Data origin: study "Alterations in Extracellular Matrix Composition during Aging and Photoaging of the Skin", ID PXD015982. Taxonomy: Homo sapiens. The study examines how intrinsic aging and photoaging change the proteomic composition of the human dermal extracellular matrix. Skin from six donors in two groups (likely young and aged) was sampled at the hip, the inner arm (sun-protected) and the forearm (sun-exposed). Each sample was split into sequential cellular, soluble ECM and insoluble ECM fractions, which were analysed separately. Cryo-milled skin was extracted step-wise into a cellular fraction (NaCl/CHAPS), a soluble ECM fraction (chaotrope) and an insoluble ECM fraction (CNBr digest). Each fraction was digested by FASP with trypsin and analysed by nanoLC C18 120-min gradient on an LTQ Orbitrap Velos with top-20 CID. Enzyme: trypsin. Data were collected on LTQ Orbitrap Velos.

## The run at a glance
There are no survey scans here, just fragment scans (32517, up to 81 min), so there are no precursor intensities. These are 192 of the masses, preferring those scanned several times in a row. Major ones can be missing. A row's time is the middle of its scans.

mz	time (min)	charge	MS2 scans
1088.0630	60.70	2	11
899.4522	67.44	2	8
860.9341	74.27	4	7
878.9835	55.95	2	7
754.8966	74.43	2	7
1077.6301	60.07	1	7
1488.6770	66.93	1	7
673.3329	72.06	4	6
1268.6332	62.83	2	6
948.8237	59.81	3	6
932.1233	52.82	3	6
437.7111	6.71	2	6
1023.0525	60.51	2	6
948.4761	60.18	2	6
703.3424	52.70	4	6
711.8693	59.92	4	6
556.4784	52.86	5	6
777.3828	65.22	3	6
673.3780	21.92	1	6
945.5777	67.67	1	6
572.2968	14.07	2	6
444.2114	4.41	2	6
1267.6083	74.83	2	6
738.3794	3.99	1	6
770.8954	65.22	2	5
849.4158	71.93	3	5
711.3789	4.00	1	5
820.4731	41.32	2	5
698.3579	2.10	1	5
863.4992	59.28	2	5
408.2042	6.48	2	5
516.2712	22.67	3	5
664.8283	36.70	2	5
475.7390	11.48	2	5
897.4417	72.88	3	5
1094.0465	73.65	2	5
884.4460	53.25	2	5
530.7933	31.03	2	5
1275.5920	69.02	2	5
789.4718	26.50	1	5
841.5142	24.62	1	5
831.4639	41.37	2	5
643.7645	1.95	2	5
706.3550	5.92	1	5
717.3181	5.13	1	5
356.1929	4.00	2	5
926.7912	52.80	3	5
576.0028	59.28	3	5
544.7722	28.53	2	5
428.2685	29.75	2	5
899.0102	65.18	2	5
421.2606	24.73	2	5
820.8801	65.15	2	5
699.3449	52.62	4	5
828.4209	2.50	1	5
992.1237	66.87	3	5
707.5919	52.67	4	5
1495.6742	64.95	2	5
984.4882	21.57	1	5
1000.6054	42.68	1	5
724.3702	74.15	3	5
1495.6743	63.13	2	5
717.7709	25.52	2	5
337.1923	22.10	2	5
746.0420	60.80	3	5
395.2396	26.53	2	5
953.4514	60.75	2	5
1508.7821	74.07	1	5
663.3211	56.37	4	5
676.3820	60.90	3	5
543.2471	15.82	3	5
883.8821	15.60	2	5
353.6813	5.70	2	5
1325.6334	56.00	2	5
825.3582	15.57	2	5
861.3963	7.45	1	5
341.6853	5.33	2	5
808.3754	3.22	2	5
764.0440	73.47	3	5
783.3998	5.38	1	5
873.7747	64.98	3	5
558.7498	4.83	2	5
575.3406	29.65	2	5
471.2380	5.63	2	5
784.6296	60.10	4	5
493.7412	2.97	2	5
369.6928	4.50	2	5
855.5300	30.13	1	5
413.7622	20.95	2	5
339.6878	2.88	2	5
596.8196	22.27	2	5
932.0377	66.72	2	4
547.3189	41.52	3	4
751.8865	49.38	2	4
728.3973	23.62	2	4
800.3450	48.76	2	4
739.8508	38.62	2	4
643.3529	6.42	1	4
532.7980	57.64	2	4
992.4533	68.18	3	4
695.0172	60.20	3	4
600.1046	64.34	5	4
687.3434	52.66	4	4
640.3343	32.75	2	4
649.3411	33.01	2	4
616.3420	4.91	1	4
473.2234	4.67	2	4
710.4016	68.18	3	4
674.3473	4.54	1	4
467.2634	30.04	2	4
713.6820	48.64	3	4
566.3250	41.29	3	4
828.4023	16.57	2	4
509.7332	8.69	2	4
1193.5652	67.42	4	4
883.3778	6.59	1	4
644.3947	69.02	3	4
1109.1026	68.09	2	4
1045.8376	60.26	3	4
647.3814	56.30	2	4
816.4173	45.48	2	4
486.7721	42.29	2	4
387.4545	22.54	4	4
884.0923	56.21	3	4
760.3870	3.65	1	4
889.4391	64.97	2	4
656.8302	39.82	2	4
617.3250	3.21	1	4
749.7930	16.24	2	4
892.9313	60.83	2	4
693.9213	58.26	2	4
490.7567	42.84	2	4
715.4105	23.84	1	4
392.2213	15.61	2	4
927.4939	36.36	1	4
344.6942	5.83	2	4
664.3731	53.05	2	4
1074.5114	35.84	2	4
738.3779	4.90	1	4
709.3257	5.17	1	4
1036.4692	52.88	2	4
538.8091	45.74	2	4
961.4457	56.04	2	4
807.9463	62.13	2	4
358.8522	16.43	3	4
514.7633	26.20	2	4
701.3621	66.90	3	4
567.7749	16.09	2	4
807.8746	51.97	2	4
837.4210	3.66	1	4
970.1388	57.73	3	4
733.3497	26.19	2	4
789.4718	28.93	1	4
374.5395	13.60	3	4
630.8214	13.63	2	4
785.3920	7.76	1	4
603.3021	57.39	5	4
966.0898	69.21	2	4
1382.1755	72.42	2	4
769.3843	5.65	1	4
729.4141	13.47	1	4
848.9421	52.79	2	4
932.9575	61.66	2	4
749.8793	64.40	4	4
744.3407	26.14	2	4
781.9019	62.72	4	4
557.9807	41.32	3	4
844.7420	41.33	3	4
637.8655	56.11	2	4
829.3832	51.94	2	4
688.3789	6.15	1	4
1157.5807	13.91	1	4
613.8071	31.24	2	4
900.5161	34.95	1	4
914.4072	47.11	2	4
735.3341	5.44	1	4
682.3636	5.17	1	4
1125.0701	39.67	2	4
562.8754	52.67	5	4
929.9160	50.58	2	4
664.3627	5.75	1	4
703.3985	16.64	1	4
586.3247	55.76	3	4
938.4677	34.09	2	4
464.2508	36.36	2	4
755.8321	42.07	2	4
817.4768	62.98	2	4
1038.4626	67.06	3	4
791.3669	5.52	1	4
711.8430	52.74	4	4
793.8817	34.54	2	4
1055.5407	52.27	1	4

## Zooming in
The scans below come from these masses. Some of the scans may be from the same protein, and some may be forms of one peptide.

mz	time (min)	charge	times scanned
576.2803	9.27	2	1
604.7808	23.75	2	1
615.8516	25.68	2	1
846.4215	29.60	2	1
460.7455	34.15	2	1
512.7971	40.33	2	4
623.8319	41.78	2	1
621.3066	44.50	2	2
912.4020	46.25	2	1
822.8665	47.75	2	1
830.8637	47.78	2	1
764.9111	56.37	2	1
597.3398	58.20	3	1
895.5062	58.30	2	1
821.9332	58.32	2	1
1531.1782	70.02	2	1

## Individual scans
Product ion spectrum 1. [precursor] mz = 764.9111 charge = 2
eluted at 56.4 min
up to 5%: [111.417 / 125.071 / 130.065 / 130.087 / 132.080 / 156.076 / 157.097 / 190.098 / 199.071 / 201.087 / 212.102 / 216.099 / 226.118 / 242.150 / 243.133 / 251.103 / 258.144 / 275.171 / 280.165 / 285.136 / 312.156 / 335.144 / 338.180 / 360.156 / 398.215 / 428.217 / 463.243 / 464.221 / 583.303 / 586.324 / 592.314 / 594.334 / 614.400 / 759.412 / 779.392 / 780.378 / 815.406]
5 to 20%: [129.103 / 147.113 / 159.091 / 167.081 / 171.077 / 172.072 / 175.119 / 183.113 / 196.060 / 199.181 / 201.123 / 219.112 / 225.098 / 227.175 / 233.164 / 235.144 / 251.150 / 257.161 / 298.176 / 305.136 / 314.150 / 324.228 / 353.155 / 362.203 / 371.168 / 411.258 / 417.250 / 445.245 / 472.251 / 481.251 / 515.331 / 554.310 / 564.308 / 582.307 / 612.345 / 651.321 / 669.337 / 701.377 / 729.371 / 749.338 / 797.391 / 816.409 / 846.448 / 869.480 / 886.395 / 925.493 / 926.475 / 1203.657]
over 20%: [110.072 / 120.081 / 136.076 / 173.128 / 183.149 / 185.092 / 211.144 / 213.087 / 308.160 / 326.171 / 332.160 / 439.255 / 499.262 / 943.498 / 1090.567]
Peak identities:
m/z 147.113: y1
m/z 275.171: y2
m/z 362.203: y3
m/z 499.262: y4
m/z 612.345: y5
m/z 759.412: y6
m/z 846.448: y7
m/z 943.498: y8
m/z 472.251: y8(2+)
m/z 1090.567: y9
m/z 1203.657: y10
m/z 213.087: b2
m/z 326.171: b3
m/z 439.255: b4
m/z 586.324: b5
m/z 129.103: y1-H2O
m/z 130.087: y1-NH3
m/z 257.161: y2-H2O
m/z 258.144: y2-NH3
m/z 481.251: y4-H2O
m/z 594.334: y5-H2O
m/z 925.493: y8-H2O
m/z 926.475: y8-NH3
m/z 463.243: y8-H2O(2+)
m/z 308.160: b3-H2O
m/z 185.092: a2
m/z 298.176: a3
m/z 411.258: a4
m/z 183.149: int PI-CO
m/z 199.181: int IL-CO
m/z 211.144: int PI
m/z 216.099: int SQ
m/z 225.098: int HS
m/z 227.175: int IL
m/z 251.150: int IH
m/z 314.150: int FPS-H2O
m/z 324.228: int PIL
m/z 332.160: int FPS
m/z 335.144: int HSQ-H2O
m/z 338.180: int IHS
m/z 353.155: int HSQ
m/z 398.215: int FIH
m/z 445.245: int LFPS
m/z 582.307: int PSFIH
m/z 669.337: int PSFIHS
m/z 110.072: immonium H
m/z 120.081: immonium F
Putative peptide: DPILFPSFIHSQK
Certainty: secure, 99%
Source protein: Catalase (CAT, P04040)

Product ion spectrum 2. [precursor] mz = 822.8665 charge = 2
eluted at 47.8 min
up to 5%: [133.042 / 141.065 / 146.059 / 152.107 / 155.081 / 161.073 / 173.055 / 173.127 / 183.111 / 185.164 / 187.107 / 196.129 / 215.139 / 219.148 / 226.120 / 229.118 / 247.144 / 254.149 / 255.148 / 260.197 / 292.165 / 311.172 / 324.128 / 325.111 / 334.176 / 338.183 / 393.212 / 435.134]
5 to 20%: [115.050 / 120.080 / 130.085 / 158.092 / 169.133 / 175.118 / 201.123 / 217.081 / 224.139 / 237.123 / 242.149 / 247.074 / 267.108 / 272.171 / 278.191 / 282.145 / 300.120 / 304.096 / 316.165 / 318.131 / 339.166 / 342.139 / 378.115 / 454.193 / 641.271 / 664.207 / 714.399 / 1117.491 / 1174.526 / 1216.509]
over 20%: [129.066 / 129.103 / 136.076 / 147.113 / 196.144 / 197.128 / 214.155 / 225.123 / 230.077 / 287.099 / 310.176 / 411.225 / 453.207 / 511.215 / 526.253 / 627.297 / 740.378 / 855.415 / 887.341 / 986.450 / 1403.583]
Peak identities:
m/z 147.113: y1
m/z 310.176: y2
m/z 411.225: y3
m/z 526.253: y4
m/z 627.297: y5
m/z 740.378: y6
m/z 855.415: y7
m/z 986.450: y8
m/z 1117.491: y9
m/z 1174.526: y10
m/z 1403.583: y13
m/z 242.149: b2
m/z 129.103: y1-H2O
m/z 130.085: y1-NH3
m/z 292.165: y2-H2O
m/z 393.212: y3-H2O
m/z 224.139: b2-H2O
m/z 225.123: b2-NH3
m/z 282.145: b3-NH3
m/z 338.183: b4-H2O
m/z 339.166: b4-NH3
m/z 453.207: b5-H2O
m/z 454.193: b5-NH3
m/z 511.215: b6-NH3
m/z 641.271: b7-H2O
m/z 887.341: b9-H2O
m/z 1216.509: b12-H2O
m/z 214.155: a2
m/z 115.050: int GG
m/z 173.055: int GD
m/z 197.128: int IT-H2O
m/z 201.123: int DI-CO
m/z 215.139: int IT
m/z 217.081: int TD
m/z 229.118: int DI
m/z 230.077: int GGD
m/z 247.074: int MD
m/z 287.099: int GGDG
m/z 300.120: int TDT-H2O
m/z 304.096: int DGM
m/z 318.131: int TDT
m/z 378.115: int MMD
m/z 435.134: int DGMM
m/z 136.076: immonium Y
Putative peptide: QIGGDGMMDITDTYK
Certainty: secure, 99%
Source protein: Coagulation factor XIII A chain (F13A1, P00488)

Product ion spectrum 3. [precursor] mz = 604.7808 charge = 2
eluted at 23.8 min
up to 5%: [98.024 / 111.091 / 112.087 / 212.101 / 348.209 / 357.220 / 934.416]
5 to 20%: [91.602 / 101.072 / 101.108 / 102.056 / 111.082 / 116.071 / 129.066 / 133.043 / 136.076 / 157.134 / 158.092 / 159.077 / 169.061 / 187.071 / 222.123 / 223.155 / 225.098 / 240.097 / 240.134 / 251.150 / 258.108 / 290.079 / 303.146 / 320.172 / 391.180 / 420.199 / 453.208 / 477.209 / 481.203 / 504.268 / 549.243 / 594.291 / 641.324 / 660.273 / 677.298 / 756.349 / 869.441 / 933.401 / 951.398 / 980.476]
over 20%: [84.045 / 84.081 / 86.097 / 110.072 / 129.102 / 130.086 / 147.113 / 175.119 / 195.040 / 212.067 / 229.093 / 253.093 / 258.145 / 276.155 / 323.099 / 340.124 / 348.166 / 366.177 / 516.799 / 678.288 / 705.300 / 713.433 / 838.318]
Peak identities:
m/z 147.113: y1
m/z 276.155: y2
m/z 391.180: y3
m/z 504.268: y4
m/z 641.324: y5
m/z 756.349: y6
m/z 869.441: y7
m/z 212.067: b2
m/z 340.124: b3
m/z 453.208: b4
m/z 705.300: b6
m/z 933.401: b8
m/z 129.102: y1-H2O
m/z 130.086: y1-NH3
m/z 258.145: y2-H2O
m/z 980.476: y8-NH3
m/z 195.040: b2-NH3
m/z 323.099: b3-NH3
m/z 677.298: a6
m/z 223.155: int HI-CO
m/z 225.098: int DH-CO
m/z 251.150: int HI
m/z 253.093: int DH
m/z 366.177: int IDH
m/z 481.203: int DHID
m/z 84.045: immonium E-H2O
m/z 84.081: immonium K-NH3
m/z 86.097: immonium L/I
m/z 101.072: immonium Q
m/z 101.108: immonium K
m/z 102.056: immonium E
m/z 110.072: immonium H
Putative peptide: N(-nh3)NQIDHIDEK
Certainty: outside chance, 30%
Alternatives: NN(-nh3)QIDHIDEK, outside chance, 30%; NNQ(-nh3)IDHIDEK, outside chance, 15%
Same sequence; the site is what is uncertain.
Source protein: Lumican (LUM, P51884), if the peptide is right

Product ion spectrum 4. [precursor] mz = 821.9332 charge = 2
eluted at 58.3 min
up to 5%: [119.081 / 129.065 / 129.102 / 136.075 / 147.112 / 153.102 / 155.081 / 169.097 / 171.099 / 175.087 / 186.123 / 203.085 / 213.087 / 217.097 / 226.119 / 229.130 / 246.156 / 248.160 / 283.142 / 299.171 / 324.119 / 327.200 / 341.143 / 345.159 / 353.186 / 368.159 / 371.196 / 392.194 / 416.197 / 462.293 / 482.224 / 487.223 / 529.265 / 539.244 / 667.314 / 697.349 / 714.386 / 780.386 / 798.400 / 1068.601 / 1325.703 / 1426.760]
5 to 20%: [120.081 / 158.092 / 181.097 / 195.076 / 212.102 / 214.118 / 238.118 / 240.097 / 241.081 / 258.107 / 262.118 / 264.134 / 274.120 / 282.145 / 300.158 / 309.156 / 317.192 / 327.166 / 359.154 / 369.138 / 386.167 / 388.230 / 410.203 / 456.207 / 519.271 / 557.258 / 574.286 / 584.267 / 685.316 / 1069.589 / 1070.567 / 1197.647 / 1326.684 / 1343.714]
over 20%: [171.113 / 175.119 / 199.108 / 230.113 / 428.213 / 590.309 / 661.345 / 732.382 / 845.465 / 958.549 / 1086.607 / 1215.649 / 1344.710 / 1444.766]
Peak identities:
m/z 175.119: y1
m/z 246.156: y2
m/z 317.192: y3
m/z 388.230: y4
m/z 519.271: y5
m/z 590.309: y6
m/z 661.345: y7
m/z 732.382: y8
m/z 845.465: y9
m/z 958.549: y10
m/z 1086.607: y11
m/z 1215.649: y12
m/z 1343.714: y13
m/z 1444.766: y14
m/z 199.108: b2
m/z 300.158: b3
m/z 428.213: b4
m/z 557.258: b5
m/z 685.316: b6
m/z 798.400: b7
m/z 1326.684: b13
m/z 158.092: y1-NH3
m/z 229.130: y2-NH3
m/z 1069.589: y11-NH3
m/z 1197.647: y12-H2O
m/z 1325.703: y13-H2O
m/z 1426.760: y14-H2O
m/z 181.097: b2-H2O
m/z 282.145: b3-H2O
m/z 410.203: b4-H2O
m/z 539.244: b5-H2O
m/z 780.386: b7-H2O
m/z 171.113: a2
m/z 529.265: a5
m/z 203.085: int AM
m/z 212.102: int TQ-H2O
m/z 214.118: int AAA
m/z 230.113: int TQ
m/z 240.097: int QE-H2O
m/z 258.107: int QE
m/z 274.120: int AAM
m/z 309.156: int PTQ-H2O
m/z 327.166: int PTQ
m/z 327.200: int LAAA
m/z 341.143: int TQE-H2O
m/z 345.159: int AAAM
m/z 359.154: int TQE
m/z 368.159: int QEQ-H2O
m/z 386.167: int QEQ
m/z 456.207: int PTQE
m/z 584.267: int PTQEQ
m/z 697.349: int PTQEQL
m/z 1344.710: y13 iso1
Putative peptide: TPTQEQLLAAAMAAAR
Certainty: secure, 99%
Source protein: Adipocyte enhancer-binding protein 1 (AEBP1, Q8IUX7)

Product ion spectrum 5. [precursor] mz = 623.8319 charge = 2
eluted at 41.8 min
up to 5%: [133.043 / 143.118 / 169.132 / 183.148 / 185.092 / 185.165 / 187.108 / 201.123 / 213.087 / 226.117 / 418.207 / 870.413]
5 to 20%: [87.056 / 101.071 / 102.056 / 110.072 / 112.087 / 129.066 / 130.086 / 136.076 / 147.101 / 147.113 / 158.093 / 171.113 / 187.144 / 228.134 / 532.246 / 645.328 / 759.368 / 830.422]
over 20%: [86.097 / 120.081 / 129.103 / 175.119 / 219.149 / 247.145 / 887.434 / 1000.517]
Peak identities:
m/z 175.119: y1
m/z 418.207: y4
m/z 532.246: y5
m/z 645.328: y6
m/z 759.368: y7
m/z 830.422: y8
m/z 887.434: y9
m/z 1000.517: y10
m/z 247.145: b2
m/z 158.093: y1-NH3
m/z 870.413: y9-NH3
m/z 219.149: a2
m/z 101.071: int GA-CO
m/z 129.066: int GA
m/z 143.118: int LG-CO
m/z 171.113: int LG
m/z 228.134: int NL
m/z 86.097: immonium L/I
m/z 87.056: immonium N
m/z 102.056: immonium E
m/z 112.087: immonium R-NH3
m/z 120.081: immonium F
Putative peptide: FVLGANLNGGER
Certainty: secure, 99%
Source protein: Adipocyte enhancer-binding protein 1 (AEBP1, Q8IUX7)

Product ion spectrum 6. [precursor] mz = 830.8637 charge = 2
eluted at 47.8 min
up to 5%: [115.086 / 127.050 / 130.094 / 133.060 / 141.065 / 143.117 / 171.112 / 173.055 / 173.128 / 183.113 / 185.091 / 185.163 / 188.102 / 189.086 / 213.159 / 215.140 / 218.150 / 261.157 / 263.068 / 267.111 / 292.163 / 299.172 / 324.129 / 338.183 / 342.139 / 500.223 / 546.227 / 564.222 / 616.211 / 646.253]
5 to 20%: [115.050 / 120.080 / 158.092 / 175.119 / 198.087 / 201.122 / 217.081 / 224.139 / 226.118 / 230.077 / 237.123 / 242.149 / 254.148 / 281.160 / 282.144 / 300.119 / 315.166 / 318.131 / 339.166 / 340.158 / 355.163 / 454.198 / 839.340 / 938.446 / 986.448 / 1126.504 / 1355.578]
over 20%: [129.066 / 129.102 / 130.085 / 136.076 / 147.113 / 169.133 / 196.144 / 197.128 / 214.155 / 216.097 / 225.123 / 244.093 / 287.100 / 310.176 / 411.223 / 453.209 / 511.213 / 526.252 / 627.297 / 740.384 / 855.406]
Against scan 2, the neutral mass is about 15.99 Da heavier. Recurring here: that scan's y1, y2, y3, y4, y5, y6, y7 and y8.
Peak identities:
m/z 147.113: y1
m/z 310.176: y2
m/z 411.223: y3
m/z 526.252: y4
m/z 627.297: y5
m/z 740.384: y6
m/z 855.406: y7
m/z 986.448: y8
m/z 242.149: b2
m/z 299.172: b3
m/z 129.102: y1-H2O
m/z 130.085: y1-NH3
m/z 292.163: y2-H2O
m/z 1126.504: y10-CH4SO
m/z 1355.578: y13-CH4SO
m/z 224.139: b2-H2O
m/z 225.123: b2-NH3
m/z 281.160: b3-H2O
m/z 282.144: b3-NH3
m/z 338.183: b4-H2O
m/z 339.166: b4-NH3
m/z 453.209: b5-H2O
m/z 454.198: b5-NH3
m/z 511.213: b6-NH3
m/z 214.155: a2
m/z 115.050: int GG
m/z 143.117: int IG-CO
m/z 171.112: int IG
m/z 173.055: int GD
m/z 189.086: int TD-CO
m/z 197.128: int IT-H2O
m/z 215.140: int IT
m/z 217.081: int TD
m/z 230.077: int GGD
m/z 287.100: int GGDG
m/z 300.119: int TDT-H2O
m/z 318.131: int TDT
m/z 136.076: immonium Y
Putative peptide: QIGGDGM(ox)MDITDTYK
Certainty: secure, 98%
Source protein: Coagulation factor XIII A chain (F13A1, P00488)

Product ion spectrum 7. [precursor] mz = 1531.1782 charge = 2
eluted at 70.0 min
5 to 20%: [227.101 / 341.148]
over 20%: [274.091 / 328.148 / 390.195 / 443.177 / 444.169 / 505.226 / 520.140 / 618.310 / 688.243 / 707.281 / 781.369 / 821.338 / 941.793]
Peak identities:
m/z 390.195: y3
m/z 505.226: y4
m/z 618.310: y5
m/z 781.369: y6
m/z 341.148: b3
m/z 821.338: b7
m/z 227.101: int PE
m/z 328.148: int PET
m/z 443.177: int PETD
m/z 444.169: int PWC(cam)
m/z 688.243: int PWC(cam)ED
Putative peptide: NPETDTYILFNPWC(cam)EDDAVYLDNEK
Certainty: probable, 90%
Source protein: Coagulation factor XIII A chain (F13A1, P00488)

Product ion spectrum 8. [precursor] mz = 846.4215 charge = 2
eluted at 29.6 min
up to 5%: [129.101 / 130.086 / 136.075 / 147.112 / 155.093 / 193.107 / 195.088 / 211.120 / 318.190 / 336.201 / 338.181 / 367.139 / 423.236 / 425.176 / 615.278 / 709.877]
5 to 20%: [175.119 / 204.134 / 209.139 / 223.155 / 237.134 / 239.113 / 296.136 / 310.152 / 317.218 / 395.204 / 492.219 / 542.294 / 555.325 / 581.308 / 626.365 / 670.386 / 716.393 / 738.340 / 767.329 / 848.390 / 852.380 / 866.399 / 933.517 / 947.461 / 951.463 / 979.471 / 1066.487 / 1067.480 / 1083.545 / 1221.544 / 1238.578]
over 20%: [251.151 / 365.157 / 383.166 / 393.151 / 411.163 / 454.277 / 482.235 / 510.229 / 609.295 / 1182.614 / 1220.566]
Peak identities:
m/z 147.112: y1
m/z 204.134: y2
m/z 317.218: y3
m/z 454.277: y4
m/z 555.325: y5
m/z 626.365: y6
m/z 1083.545: y10
m/z 1182.614: y11
m/z 709.877: y13(2+)
m/z 411.163: b4
m/z 510.229: b5
m/z 609.295: b6
m/z 738.340: b7
m/z 852.380: b8
m/z 951.463: b9
m/z 1066.487: b10
m/z 1238.578: b12
m/z 129.101: y1-H2O
m/z 130.086: y1-NH3
m/z 393.151: b4-H2O
m/z 492.219: b5-H2O
m/z 1220.566: b12-H2O
m/z 1221.544: b12-NH3
m/z 383.166: a4
m/z 482.235: a5
m/z 581.308: a6
m/z 209.139: int HV-CO
m/z 211.120: int TH-CO
m/z 223.155: int HI-CO
m/z 237.134: int HV
m/z 239.113: int TH
m/z 251.151: int HI
m/z 296.136: int GTH
m/z 310.152: int ATH
m/z 336.201: int HVV
m/z 338.181: int THV
m/z 395.204: int GTHV
m/z 423.236: int ATHI
m/z 425.176: int DATH
Putative peptide: DGTHVVENVDATHIGK
Certainty: secure, 99%
Source protein: Coagulation factor XIII A chain (F13A1, P00488)

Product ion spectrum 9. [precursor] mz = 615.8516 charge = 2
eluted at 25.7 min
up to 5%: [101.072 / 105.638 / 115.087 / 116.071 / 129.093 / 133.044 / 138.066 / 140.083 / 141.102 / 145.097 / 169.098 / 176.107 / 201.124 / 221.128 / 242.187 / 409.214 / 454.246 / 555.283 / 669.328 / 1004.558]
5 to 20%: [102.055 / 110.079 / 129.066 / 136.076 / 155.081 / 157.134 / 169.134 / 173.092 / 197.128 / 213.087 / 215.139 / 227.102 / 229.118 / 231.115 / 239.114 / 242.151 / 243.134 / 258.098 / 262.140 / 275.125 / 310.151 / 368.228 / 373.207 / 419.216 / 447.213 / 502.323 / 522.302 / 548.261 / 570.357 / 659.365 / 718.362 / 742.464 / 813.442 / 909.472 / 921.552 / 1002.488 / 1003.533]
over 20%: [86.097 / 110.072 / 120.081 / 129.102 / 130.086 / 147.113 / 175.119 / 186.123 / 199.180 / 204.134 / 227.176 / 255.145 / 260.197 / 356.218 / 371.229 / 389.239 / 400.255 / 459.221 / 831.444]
Peak identities:
m/z 147.113: y1
m/z 204.134: y2
m/z 400.255: y4
m/z 570.357: y6
m/z 921.552: y9
m/z 173.092: b2
m/z 310.151: b3
m/z 447.213: b4
m/z 548.261: b5
m/z 718.362: b7
m/z 831.444: b8
m/z 129.102: y1-H2O
m/z 130.086: y1-NH3
m/z 186.123: y2-H2O
m/z 155.081: b2-H2O
m/z 813.442: b8-H2O
m/z 145.097: a2
m/z 419.216: a4
m/z 86.097: immonium L/I
m/z 110.072: immonium H
Putative peptide: TAHHTLGLPVGK
Certainty: secure, 99%
Source protein: NADH-cytochrome b5 reductase 1 (CYB5R1, Q9UHQ9)

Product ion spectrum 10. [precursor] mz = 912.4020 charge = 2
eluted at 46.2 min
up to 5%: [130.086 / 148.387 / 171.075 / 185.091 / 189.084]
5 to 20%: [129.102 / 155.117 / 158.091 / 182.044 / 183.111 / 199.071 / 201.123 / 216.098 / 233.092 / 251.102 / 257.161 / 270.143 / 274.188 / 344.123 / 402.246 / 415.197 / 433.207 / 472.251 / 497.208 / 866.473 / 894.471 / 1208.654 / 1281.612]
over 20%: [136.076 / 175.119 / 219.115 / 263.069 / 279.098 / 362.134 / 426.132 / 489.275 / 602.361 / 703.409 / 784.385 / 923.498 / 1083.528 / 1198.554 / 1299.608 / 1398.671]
Peak identities:
m/z 175.119: y1
m/z 274.188: y2
m/z 402.246: y3
m/z 489.275: y4
m/z 602.361: y5
m/z 703.409: y6
m/z 866.473: y7
m/z 923.498: y8
m/z 1083.528: y9
m/z 1198.554: y10
m/z 1299.608: y11
m/z 1398.671: y12
m/z 279.098: b2
m/z 426.132: b3
m/z 158.091: y1-NH3
m/z 257.161: y2-NH3
m/z 472.251: y4-NH3
m/z 362.134: b3-CH4SO
m/z 251.102: a2
m/z 183.111: int VT-H2O
m/z 201.123: int VT
m/z 216.098: int SQ
m/z 263.069: int DM(ox)
m/z 136.076: immonium Y
Putative peptide: YDM(ox)VTDC(cam)GYTISQVR
Certainty: secure, 99%
Source protein: Olfactomedin-like protein 3 (OLFML3, Q9NRN5)

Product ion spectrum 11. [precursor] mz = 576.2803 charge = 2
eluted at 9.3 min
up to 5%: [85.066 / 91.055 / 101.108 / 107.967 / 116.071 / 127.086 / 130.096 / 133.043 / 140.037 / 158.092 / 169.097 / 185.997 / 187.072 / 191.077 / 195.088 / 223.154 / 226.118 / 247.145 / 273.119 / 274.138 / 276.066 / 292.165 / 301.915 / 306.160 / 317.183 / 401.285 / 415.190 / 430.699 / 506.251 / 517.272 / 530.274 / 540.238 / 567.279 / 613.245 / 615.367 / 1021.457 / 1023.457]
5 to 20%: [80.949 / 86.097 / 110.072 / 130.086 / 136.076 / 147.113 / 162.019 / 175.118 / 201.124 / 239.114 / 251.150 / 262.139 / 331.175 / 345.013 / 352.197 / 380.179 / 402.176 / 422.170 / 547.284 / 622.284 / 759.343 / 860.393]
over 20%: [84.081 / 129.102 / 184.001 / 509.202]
Peak identities:
m/z 147.113: y1
m/z 262.139: y2
m/z 422.170: y3
m/z 509.202: y4
m/z 622.284: y5
m/z 759.343: y6
m/z 380.179: y6(2+)
m/z 860.393: y7
m/z 430.699: y7(2+)
m/z 1023.457: y8
m/z 292.165: b2
m/z 530.274: b4
m/z 129.102: y1-H2O
m/z 130.086: y1-NH3
m/z 101.108: a1
m/z 567.279: parent-H2O(2+)
m/z 352.197: int THL
m/z 402.176: int YTH
m/z 84.081: immonium K-NH3
m/z 86.097: immonium L/I
m/z 110.072: immonium H
m/z 133.043: immonium C(cam)
m/z 136.076: immonium Y
Putative peptide: KYTHLSC(cam)DK
Certainty: secure, 99%
Source protein: Complement factor I (CFI, P05156)

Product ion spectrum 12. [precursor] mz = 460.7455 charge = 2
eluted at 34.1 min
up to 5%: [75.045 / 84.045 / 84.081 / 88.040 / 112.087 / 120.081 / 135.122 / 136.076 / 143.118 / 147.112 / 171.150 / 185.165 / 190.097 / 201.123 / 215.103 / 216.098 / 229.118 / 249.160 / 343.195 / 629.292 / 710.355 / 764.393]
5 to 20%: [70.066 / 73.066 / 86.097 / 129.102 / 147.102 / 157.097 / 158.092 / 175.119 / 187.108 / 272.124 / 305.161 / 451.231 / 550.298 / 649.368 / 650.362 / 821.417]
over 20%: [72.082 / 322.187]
Peak identities:
m/z 175.119: y1
m/z 322.187: y2
m/z 451.231: y3
m/z 550.298: y4
m/z 649.368: y5
m/z 764.393: y6
m/z 821.417: y7
m/z 157.097: b2
m/z 272.124: b3
m/z 158.092: y1-NH3
m/z 305.161: y2-NH3
m/z 129.102: a2
m/z 187.108: int DV-CO
m/z 201.123: int VE-CO
m/z 215.103: int DV
m/z 229.118: int VE
m/z 72.082: immonium V
m/z 84.045: immonium E-H2O
m/z 88.040: immonium D
m/z 112.087: immonium R-NH3
m/z 120.081: immonium F
Putative peptide: VGDVVEFR
Certainty: secure, 99%
Source protein: NADH-cytochrome b5 reductase 1 (CYB5R1, Q9UHQ9)

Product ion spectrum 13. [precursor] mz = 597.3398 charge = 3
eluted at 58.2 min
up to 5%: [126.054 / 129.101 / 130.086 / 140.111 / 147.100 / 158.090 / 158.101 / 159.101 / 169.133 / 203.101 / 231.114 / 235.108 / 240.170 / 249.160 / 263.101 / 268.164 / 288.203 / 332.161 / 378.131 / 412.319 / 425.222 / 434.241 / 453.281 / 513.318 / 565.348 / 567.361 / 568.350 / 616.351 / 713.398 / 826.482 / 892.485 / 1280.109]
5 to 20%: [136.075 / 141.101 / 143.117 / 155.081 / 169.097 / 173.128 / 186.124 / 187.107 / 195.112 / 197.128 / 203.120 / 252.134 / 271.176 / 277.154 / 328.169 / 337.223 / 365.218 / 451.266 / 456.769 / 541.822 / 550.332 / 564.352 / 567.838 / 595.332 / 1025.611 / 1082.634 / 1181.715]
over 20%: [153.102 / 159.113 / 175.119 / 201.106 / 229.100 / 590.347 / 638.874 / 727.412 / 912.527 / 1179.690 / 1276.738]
Peak identities:
m/z 175.119: y1
m/z 288.203: y2
m/z 451.266: y3
m/z 564.352: y4
m/z 727.412: y5
m/z 912.527: y6
m/z 456.769: y6(2+)
m/z 1025.611: y7
m/z 1082.634: y8
m/z 541.822: y8(2+)
m/z 1179.690: y9
m/z 590.347: y9(2+)
m/z 1276.738: y10
m/z 638.874: y10(2+)
m/z 187.107: b2
m/z 158.090: y1-NH3
m/z 271.176: y2-NH3
m/z 434.241: y3-NH3
m/z 169.097: b2-H2O
m/z 159.113: a2
m/z 155.081: int PG
m/z 169.133: int VP-CO
m/z 195.112: int PP
m/z 197.128: int VP
m/z 201.106: int PM-CO
m/z 203.120: int MV-CO
m/z 229.100: int PM
m/z 231.114: int MV
m/z 249.160: int YL-CO
m/z 252.134: int PPG
m/z 268.164: int PGI
m/z 277.154: int YL
m/z 328.169: int VPM
m/z 365.218: int PPGI
m/z 425.222: int PMVP
m/z 453.281: int PGIK(cam)
m/z 550.332: int PPGIK(cam)
m/z 713.398: int PPGIK(cam)Y
m/z 136.075: immonium Y
Putative peptide: SVPMVPPGIK(cam)YLYLR
Certainty: probable, 90%
Source protein: Lumican (LUM, P51884)

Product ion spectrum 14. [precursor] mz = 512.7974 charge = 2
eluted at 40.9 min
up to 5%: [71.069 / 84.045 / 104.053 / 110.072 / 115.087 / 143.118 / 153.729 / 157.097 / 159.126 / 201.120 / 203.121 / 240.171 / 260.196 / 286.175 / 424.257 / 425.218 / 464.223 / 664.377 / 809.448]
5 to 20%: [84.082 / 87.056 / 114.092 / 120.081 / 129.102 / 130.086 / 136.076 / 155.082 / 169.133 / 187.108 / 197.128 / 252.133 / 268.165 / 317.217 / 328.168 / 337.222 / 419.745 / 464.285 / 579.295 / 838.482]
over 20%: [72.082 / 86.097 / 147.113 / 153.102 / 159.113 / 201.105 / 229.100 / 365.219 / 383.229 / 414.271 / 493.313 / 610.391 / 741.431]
Against scan 13, the neutral mass is about 765.42 Da lighter. The peaks in common include scan 13's b2. Shifted by that mass: that scan's y6 to 147.113 (y1 here), y7 to 260.196 (y2 here), y8 to 317.217 (y3 here), y9 to 414.271 (y4 here).
Peak identities:
m/z 147.113: y1
m/z 260.196: y2
m/z 317.217: y3
m/z 414.271: y4
m/z 610.391: y6
m/z 741.431: y7
m/z 838.482: y8
m/z 419.745: y8(2+)
m/z 187.108: b2
m/z 129.102: y1-H2O
m/z 130.086: y1-NH3
m/z 159.113: a2
m/z 252.133: int PPG
m/z 268.165: int PGI
m/z 328.168: int VPM
m/z 365.219: int PPGI
m/z 425.218: int PMVP
m/z 579.295: int PMVPPG
m/z 72.082: immonium V
m/z 84.082: immonium K-NH3
m/z 86.097: immonium L/I
m/z 104.053: immonium M
Putative peptide: SVPMVPPGIK
Certainty: secure, 99%
Source protein: Lumican (LUM, P51884)

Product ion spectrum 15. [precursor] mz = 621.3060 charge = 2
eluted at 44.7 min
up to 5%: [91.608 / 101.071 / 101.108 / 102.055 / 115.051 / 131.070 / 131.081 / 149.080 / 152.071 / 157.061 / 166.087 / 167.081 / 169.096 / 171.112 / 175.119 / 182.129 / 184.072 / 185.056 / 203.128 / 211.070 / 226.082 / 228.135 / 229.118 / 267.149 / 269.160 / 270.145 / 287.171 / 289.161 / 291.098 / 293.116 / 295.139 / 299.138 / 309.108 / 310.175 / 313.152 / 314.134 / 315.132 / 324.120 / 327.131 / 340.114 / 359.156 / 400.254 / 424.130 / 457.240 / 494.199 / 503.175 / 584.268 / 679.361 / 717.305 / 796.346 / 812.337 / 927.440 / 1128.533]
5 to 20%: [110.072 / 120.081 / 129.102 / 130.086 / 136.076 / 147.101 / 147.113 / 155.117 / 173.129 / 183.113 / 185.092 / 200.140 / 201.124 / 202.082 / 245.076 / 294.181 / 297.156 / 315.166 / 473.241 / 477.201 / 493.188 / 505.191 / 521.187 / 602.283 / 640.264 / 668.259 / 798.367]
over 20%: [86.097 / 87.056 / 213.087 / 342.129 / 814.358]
Peak identities: nothing assigned
Putative peptide: not identified

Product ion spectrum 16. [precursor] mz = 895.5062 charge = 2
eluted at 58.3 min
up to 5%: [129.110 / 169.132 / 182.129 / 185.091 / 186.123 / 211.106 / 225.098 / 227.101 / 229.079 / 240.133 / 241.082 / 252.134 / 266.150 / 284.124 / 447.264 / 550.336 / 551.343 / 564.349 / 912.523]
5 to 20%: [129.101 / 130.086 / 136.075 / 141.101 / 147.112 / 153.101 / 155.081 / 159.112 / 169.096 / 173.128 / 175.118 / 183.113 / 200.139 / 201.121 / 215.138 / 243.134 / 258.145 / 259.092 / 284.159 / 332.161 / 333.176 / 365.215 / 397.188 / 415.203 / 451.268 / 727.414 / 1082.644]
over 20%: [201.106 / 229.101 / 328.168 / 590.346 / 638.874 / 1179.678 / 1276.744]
Same neutral mass as scan 13, at another charge and at about the same time. Recurring here: that scan's y4, y5, y6, y8, y9, y9(2+), y10 and y10(2+).
Peak identities:
m/z 175.118: y1
m/z 451.268: y3
m/z 564.349: y4
m/z 727.414: y5
m/z 912.523: y6
m/z 1082.644: y8
m/z 1179.678: y9
m/z 590.346: y9(2+)
m/z 1276.744: y10
m/z 638.874: y10(2+)
m/z 284.159: b3
m/z 415.203: b4
m/z 169.096: b2-H2O
m/z 266.150: b3-H2O
m/z 397.188: b4-H2O
m/z 159.112: a2
m/z 155.081: int PG
m/z 201.106: int PM-CO
m/z 229.101: int PM
m/z 252.134: int PPG
m/z 328.168: int VPM
m/z 365.215: int PPGI
m/z 550.336: int PPGIK(cam)
m/z 136.075: immonium Y
Putative peptide: SVPMVPPGIK(cam)YLYLR
Certainty: probable, 90%
Source protein: Lumican (LUM, P51884)

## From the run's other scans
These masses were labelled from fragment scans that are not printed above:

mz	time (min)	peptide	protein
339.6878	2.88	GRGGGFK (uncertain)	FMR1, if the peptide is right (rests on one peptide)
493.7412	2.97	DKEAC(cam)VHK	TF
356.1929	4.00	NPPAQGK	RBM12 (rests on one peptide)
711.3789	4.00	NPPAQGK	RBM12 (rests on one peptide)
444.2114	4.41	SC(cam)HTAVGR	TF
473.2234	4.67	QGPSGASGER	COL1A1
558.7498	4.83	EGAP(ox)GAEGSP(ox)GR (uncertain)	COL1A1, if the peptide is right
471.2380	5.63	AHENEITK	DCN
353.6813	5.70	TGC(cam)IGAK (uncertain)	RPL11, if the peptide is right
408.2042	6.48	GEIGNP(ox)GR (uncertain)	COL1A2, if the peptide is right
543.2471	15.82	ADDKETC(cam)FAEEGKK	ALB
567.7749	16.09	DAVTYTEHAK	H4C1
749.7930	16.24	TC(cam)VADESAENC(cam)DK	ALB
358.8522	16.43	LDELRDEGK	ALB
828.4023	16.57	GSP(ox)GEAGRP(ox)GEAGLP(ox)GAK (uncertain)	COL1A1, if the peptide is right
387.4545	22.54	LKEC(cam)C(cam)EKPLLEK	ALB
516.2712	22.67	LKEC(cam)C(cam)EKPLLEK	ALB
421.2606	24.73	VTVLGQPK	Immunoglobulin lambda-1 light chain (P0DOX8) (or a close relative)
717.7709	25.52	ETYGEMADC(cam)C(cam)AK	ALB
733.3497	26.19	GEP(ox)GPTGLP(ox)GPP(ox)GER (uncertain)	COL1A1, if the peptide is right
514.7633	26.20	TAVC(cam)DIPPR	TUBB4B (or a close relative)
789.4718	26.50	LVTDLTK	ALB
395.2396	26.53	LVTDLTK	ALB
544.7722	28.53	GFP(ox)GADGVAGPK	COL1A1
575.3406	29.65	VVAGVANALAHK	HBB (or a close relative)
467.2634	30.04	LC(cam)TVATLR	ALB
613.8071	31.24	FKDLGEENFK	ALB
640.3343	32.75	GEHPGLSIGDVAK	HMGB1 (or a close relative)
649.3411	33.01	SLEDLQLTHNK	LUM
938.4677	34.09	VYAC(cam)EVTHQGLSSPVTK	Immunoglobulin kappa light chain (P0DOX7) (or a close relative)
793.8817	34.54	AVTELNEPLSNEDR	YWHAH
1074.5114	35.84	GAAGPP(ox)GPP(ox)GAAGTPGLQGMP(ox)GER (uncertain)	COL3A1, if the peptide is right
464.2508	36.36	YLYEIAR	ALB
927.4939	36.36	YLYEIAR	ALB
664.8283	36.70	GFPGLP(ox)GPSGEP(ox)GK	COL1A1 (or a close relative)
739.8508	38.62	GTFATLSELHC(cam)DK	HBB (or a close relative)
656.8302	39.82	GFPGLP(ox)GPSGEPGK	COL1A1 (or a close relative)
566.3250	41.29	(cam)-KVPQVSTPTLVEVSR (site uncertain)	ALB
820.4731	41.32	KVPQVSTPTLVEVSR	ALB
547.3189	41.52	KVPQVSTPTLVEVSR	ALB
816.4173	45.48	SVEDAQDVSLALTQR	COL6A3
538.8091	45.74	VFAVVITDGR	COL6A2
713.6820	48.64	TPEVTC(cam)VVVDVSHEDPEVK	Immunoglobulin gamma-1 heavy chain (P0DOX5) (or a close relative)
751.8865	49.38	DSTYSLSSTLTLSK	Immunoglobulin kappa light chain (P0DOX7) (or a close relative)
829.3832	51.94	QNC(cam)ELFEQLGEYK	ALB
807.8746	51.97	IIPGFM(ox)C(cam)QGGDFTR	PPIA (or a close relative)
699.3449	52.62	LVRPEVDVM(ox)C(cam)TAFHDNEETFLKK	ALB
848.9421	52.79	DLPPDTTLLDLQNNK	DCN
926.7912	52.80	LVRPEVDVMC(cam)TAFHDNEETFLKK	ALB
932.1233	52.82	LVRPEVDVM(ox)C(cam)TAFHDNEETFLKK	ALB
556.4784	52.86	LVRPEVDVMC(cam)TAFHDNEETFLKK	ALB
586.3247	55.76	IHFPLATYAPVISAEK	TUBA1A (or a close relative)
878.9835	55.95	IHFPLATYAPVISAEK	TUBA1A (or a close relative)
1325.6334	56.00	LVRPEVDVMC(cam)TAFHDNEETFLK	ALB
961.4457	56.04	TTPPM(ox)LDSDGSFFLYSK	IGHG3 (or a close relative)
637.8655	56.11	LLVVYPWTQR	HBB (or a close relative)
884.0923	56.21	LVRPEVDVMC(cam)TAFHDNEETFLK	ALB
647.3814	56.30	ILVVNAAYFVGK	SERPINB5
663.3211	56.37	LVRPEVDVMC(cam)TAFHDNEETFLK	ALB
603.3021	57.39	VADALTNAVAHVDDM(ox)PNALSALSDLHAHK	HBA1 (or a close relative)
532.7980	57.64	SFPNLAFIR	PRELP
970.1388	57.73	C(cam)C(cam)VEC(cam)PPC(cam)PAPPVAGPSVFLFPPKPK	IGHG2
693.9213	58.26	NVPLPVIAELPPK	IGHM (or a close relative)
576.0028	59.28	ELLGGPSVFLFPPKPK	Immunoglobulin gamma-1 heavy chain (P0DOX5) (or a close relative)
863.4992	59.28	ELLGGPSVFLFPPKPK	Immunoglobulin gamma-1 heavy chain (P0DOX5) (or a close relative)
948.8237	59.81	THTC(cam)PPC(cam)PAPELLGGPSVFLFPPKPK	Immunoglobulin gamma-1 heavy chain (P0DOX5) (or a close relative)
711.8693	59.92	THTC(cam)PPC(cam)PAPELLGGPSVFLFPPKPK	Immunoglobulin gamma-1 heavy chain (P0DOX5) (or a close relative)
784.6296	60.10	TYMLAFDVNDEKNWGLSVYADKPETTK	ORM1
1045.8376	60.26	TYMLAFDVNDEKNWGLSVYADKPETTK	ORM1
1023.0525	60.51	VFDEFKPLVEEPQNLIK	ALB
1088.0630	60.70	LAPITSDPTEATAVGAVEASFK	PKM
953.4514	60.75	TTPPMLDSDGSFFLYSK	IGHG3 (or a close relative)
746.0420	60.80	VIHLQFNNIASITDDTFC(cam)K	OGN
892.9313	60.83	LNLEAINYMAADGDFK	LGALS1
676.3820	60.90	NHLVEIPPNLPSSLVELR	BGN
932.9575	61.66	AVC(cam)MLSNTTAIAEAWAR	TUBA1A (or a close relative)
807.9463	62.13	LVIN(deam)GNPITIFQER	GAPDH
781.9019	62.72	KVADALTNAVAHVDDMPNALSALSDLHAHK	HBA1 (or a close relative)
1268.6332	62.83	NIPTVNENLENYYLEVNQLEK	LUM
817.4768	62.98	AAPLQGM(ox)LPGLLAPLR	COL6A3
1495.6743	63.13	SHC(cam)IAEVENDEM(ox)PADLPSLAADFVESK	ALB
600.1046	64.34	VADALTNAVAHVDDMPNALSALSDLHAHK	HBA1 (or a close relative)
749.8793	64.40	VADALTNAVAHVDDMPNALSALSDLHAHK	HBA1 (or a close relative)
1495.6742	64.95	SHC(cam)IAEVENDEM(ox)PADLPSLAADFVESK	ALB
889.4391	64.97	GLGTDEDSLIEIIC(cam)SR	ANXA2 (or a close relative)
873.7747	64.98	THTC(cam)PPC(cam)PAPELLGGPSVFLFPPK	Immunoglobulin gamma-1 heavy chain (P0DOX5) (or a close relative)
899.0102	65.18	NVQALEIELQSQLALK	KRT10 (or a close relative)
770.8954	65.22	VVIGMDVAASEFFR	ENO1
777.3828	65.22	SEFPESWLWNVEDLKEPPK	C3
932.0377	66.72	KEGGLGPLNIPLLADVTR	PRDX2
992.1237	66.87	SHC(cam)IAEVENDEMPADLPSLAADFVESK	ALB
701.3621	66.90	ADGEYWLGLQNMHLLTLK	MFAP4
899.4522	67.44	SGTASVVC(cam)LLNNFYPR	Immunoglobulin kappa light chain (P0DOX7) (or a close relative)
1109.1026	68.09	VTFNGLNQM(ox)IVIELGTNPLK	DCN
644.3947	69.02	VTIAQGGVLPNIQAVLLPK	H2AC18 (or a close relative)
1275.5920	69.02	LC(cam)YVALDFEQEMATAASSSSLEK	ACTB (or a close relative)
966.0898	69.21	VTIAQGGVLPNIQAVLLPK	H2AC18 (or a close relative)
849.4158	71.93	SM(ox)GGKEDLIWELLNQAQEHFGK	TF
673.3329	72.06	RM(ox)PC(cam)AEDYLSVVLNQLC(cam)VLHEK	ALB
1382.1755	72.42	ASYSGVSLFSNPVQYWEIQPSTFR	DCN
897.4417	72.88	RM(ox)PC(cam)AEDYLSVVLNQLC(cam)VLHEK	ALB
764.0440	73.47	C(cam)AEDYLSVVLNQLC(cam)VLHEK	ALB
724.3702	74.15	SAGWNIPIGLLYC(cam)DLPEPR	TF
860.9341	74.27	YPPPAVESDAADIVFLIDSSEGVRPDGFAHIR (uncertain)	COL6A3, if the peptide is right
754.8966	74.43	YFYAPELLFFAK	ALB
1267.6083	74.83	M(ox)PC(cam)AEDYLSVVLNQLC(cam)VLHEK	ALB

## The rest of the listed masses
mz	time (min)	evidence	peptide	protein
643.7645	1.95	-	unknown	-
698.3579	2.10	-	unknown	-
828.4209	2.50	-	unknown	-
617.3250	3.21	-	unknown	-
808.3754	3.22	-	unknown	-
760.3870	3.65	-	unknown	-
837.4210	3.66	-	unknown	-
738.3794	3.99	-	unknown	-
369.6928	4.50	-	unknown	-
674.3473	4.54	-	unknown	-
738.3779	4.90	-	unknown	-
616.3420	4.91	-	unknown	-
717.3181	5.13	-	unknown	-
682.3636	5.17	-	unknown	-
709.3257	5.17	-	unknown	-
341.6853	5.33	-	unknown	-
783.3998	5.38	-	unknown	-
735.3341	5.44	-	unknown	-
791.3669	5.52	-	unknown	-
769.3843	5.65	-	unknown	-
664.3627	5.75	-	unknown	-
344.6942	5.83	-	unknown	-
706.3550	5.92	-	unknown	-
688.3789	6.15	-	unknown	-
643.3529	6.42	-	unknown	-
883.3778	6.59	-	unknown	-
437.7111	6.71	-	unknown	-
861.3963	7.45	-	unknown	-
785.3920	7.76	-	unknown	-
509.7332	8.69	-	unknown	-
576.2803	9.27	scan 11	KYTHLSC(cam)DK	CFI
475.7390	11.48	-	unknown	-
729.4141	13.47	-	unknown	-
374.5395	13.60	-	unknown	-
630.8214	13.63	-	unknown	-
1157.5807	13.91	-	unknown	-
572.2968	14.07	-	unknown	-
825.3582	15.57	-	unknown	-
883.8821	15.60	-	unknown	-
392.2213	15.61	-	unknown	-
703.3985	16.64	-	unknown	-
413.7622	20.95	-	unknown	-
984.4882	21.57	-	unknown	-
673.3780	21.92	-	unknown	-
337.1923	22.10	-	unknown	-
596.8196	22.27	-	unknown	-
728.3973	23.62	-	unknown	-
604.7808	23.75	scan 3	N(-nh3)NQIDHIDEK (only a guess)	LUM, if the peptide is right
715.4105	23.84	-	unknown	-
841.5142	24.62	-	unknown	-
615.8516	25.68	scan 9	TAHHTLGLPVGK	CYB5R1
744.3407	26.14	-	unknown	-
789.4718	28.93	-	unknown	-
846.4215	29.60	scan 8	DGTHVVENVDATHIGK	F13A1
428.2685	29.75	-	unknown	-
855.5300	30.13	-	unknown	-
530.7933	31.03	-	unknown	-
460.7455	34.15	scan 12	VGDVVEFR	CYB5R1
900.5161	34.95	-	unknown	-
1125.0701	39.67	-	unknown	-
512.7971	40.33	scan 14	SVPMVPPGIK	LUM
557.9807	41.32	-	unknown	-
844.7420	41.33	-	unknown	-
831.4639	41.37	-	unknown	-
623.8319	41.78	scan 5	FVLGANLNGGER	AEBP1
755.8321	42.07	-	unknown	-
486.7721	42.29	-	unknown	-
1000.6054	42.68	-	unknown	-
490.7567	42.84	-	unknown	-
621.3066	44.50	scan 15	unknown	-
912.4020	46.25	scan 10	YDM(ox)VTDC(cam)GYTISQVR	OLFML3
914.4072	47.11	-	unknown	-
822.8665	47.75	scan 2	QIGGDGMMDITDTYK	F13A1
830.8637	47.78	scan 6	QIGGDGM(ox)MDITDTYK	F13A1
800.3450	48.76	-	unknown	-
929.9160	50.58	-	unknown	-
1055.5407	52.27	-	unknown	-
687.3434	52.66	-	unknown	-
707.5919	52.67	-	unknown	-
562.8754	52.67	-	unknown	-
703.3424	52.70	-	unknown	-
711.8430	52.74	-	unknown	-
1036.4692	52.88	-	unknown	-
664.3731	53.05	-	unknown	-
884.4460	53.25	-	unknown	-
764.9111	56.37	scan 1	DPILFPSFIHSQK	CAT
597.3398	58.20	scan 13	SVPMVPPGIK(cam)YLYLR	LUM
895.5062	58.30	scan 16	SVPMVPPGIK(cam)YLYLR	LUM
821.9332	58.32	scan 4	TPTQEQLLAAAMAAAR	AEBP1
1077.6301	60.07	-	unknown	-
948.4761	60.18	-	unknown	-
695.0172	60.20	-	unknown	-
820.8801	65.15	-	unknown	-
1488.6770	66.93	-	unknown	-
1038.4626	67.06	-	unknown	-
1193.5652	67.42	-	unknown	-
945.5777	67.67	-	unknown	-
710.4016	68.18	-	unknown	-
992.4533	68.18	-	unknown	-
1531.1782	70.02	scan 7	NPETDTYILFNPWC(cam)EDDAVYLDNEK	F13A1
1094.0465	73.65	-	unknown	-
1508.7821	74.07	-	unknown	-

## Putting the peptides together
- Scans 2, 6, 7 and 8: 3 peptides of Coagulation factor XIII A chain (F13A1, P00488). These scans cover residues 176-200, 448-463 and 469-483 of its 732 residues.
- Scans 4 and 5: 2 peptides of Adipocyte enhancer-binding protein 1 (AEBP1, Q8IUX7). These scans cover residues 756-767 and 778-793 of its 1158 residues.
- Scans 9 and 12: 2 peptides of NADH-cytochrome b5 reductase 1 (CYB5R1, Q9UHQ9). These scans cover residues 70-81 and 140-147 of its 305 residues.
- Scans 13, 14 and 16: 2 peptides of Lumican (LUM, P51884). These scans cover residues 60-74 of its 338 residues. Scan 3 may belong here too.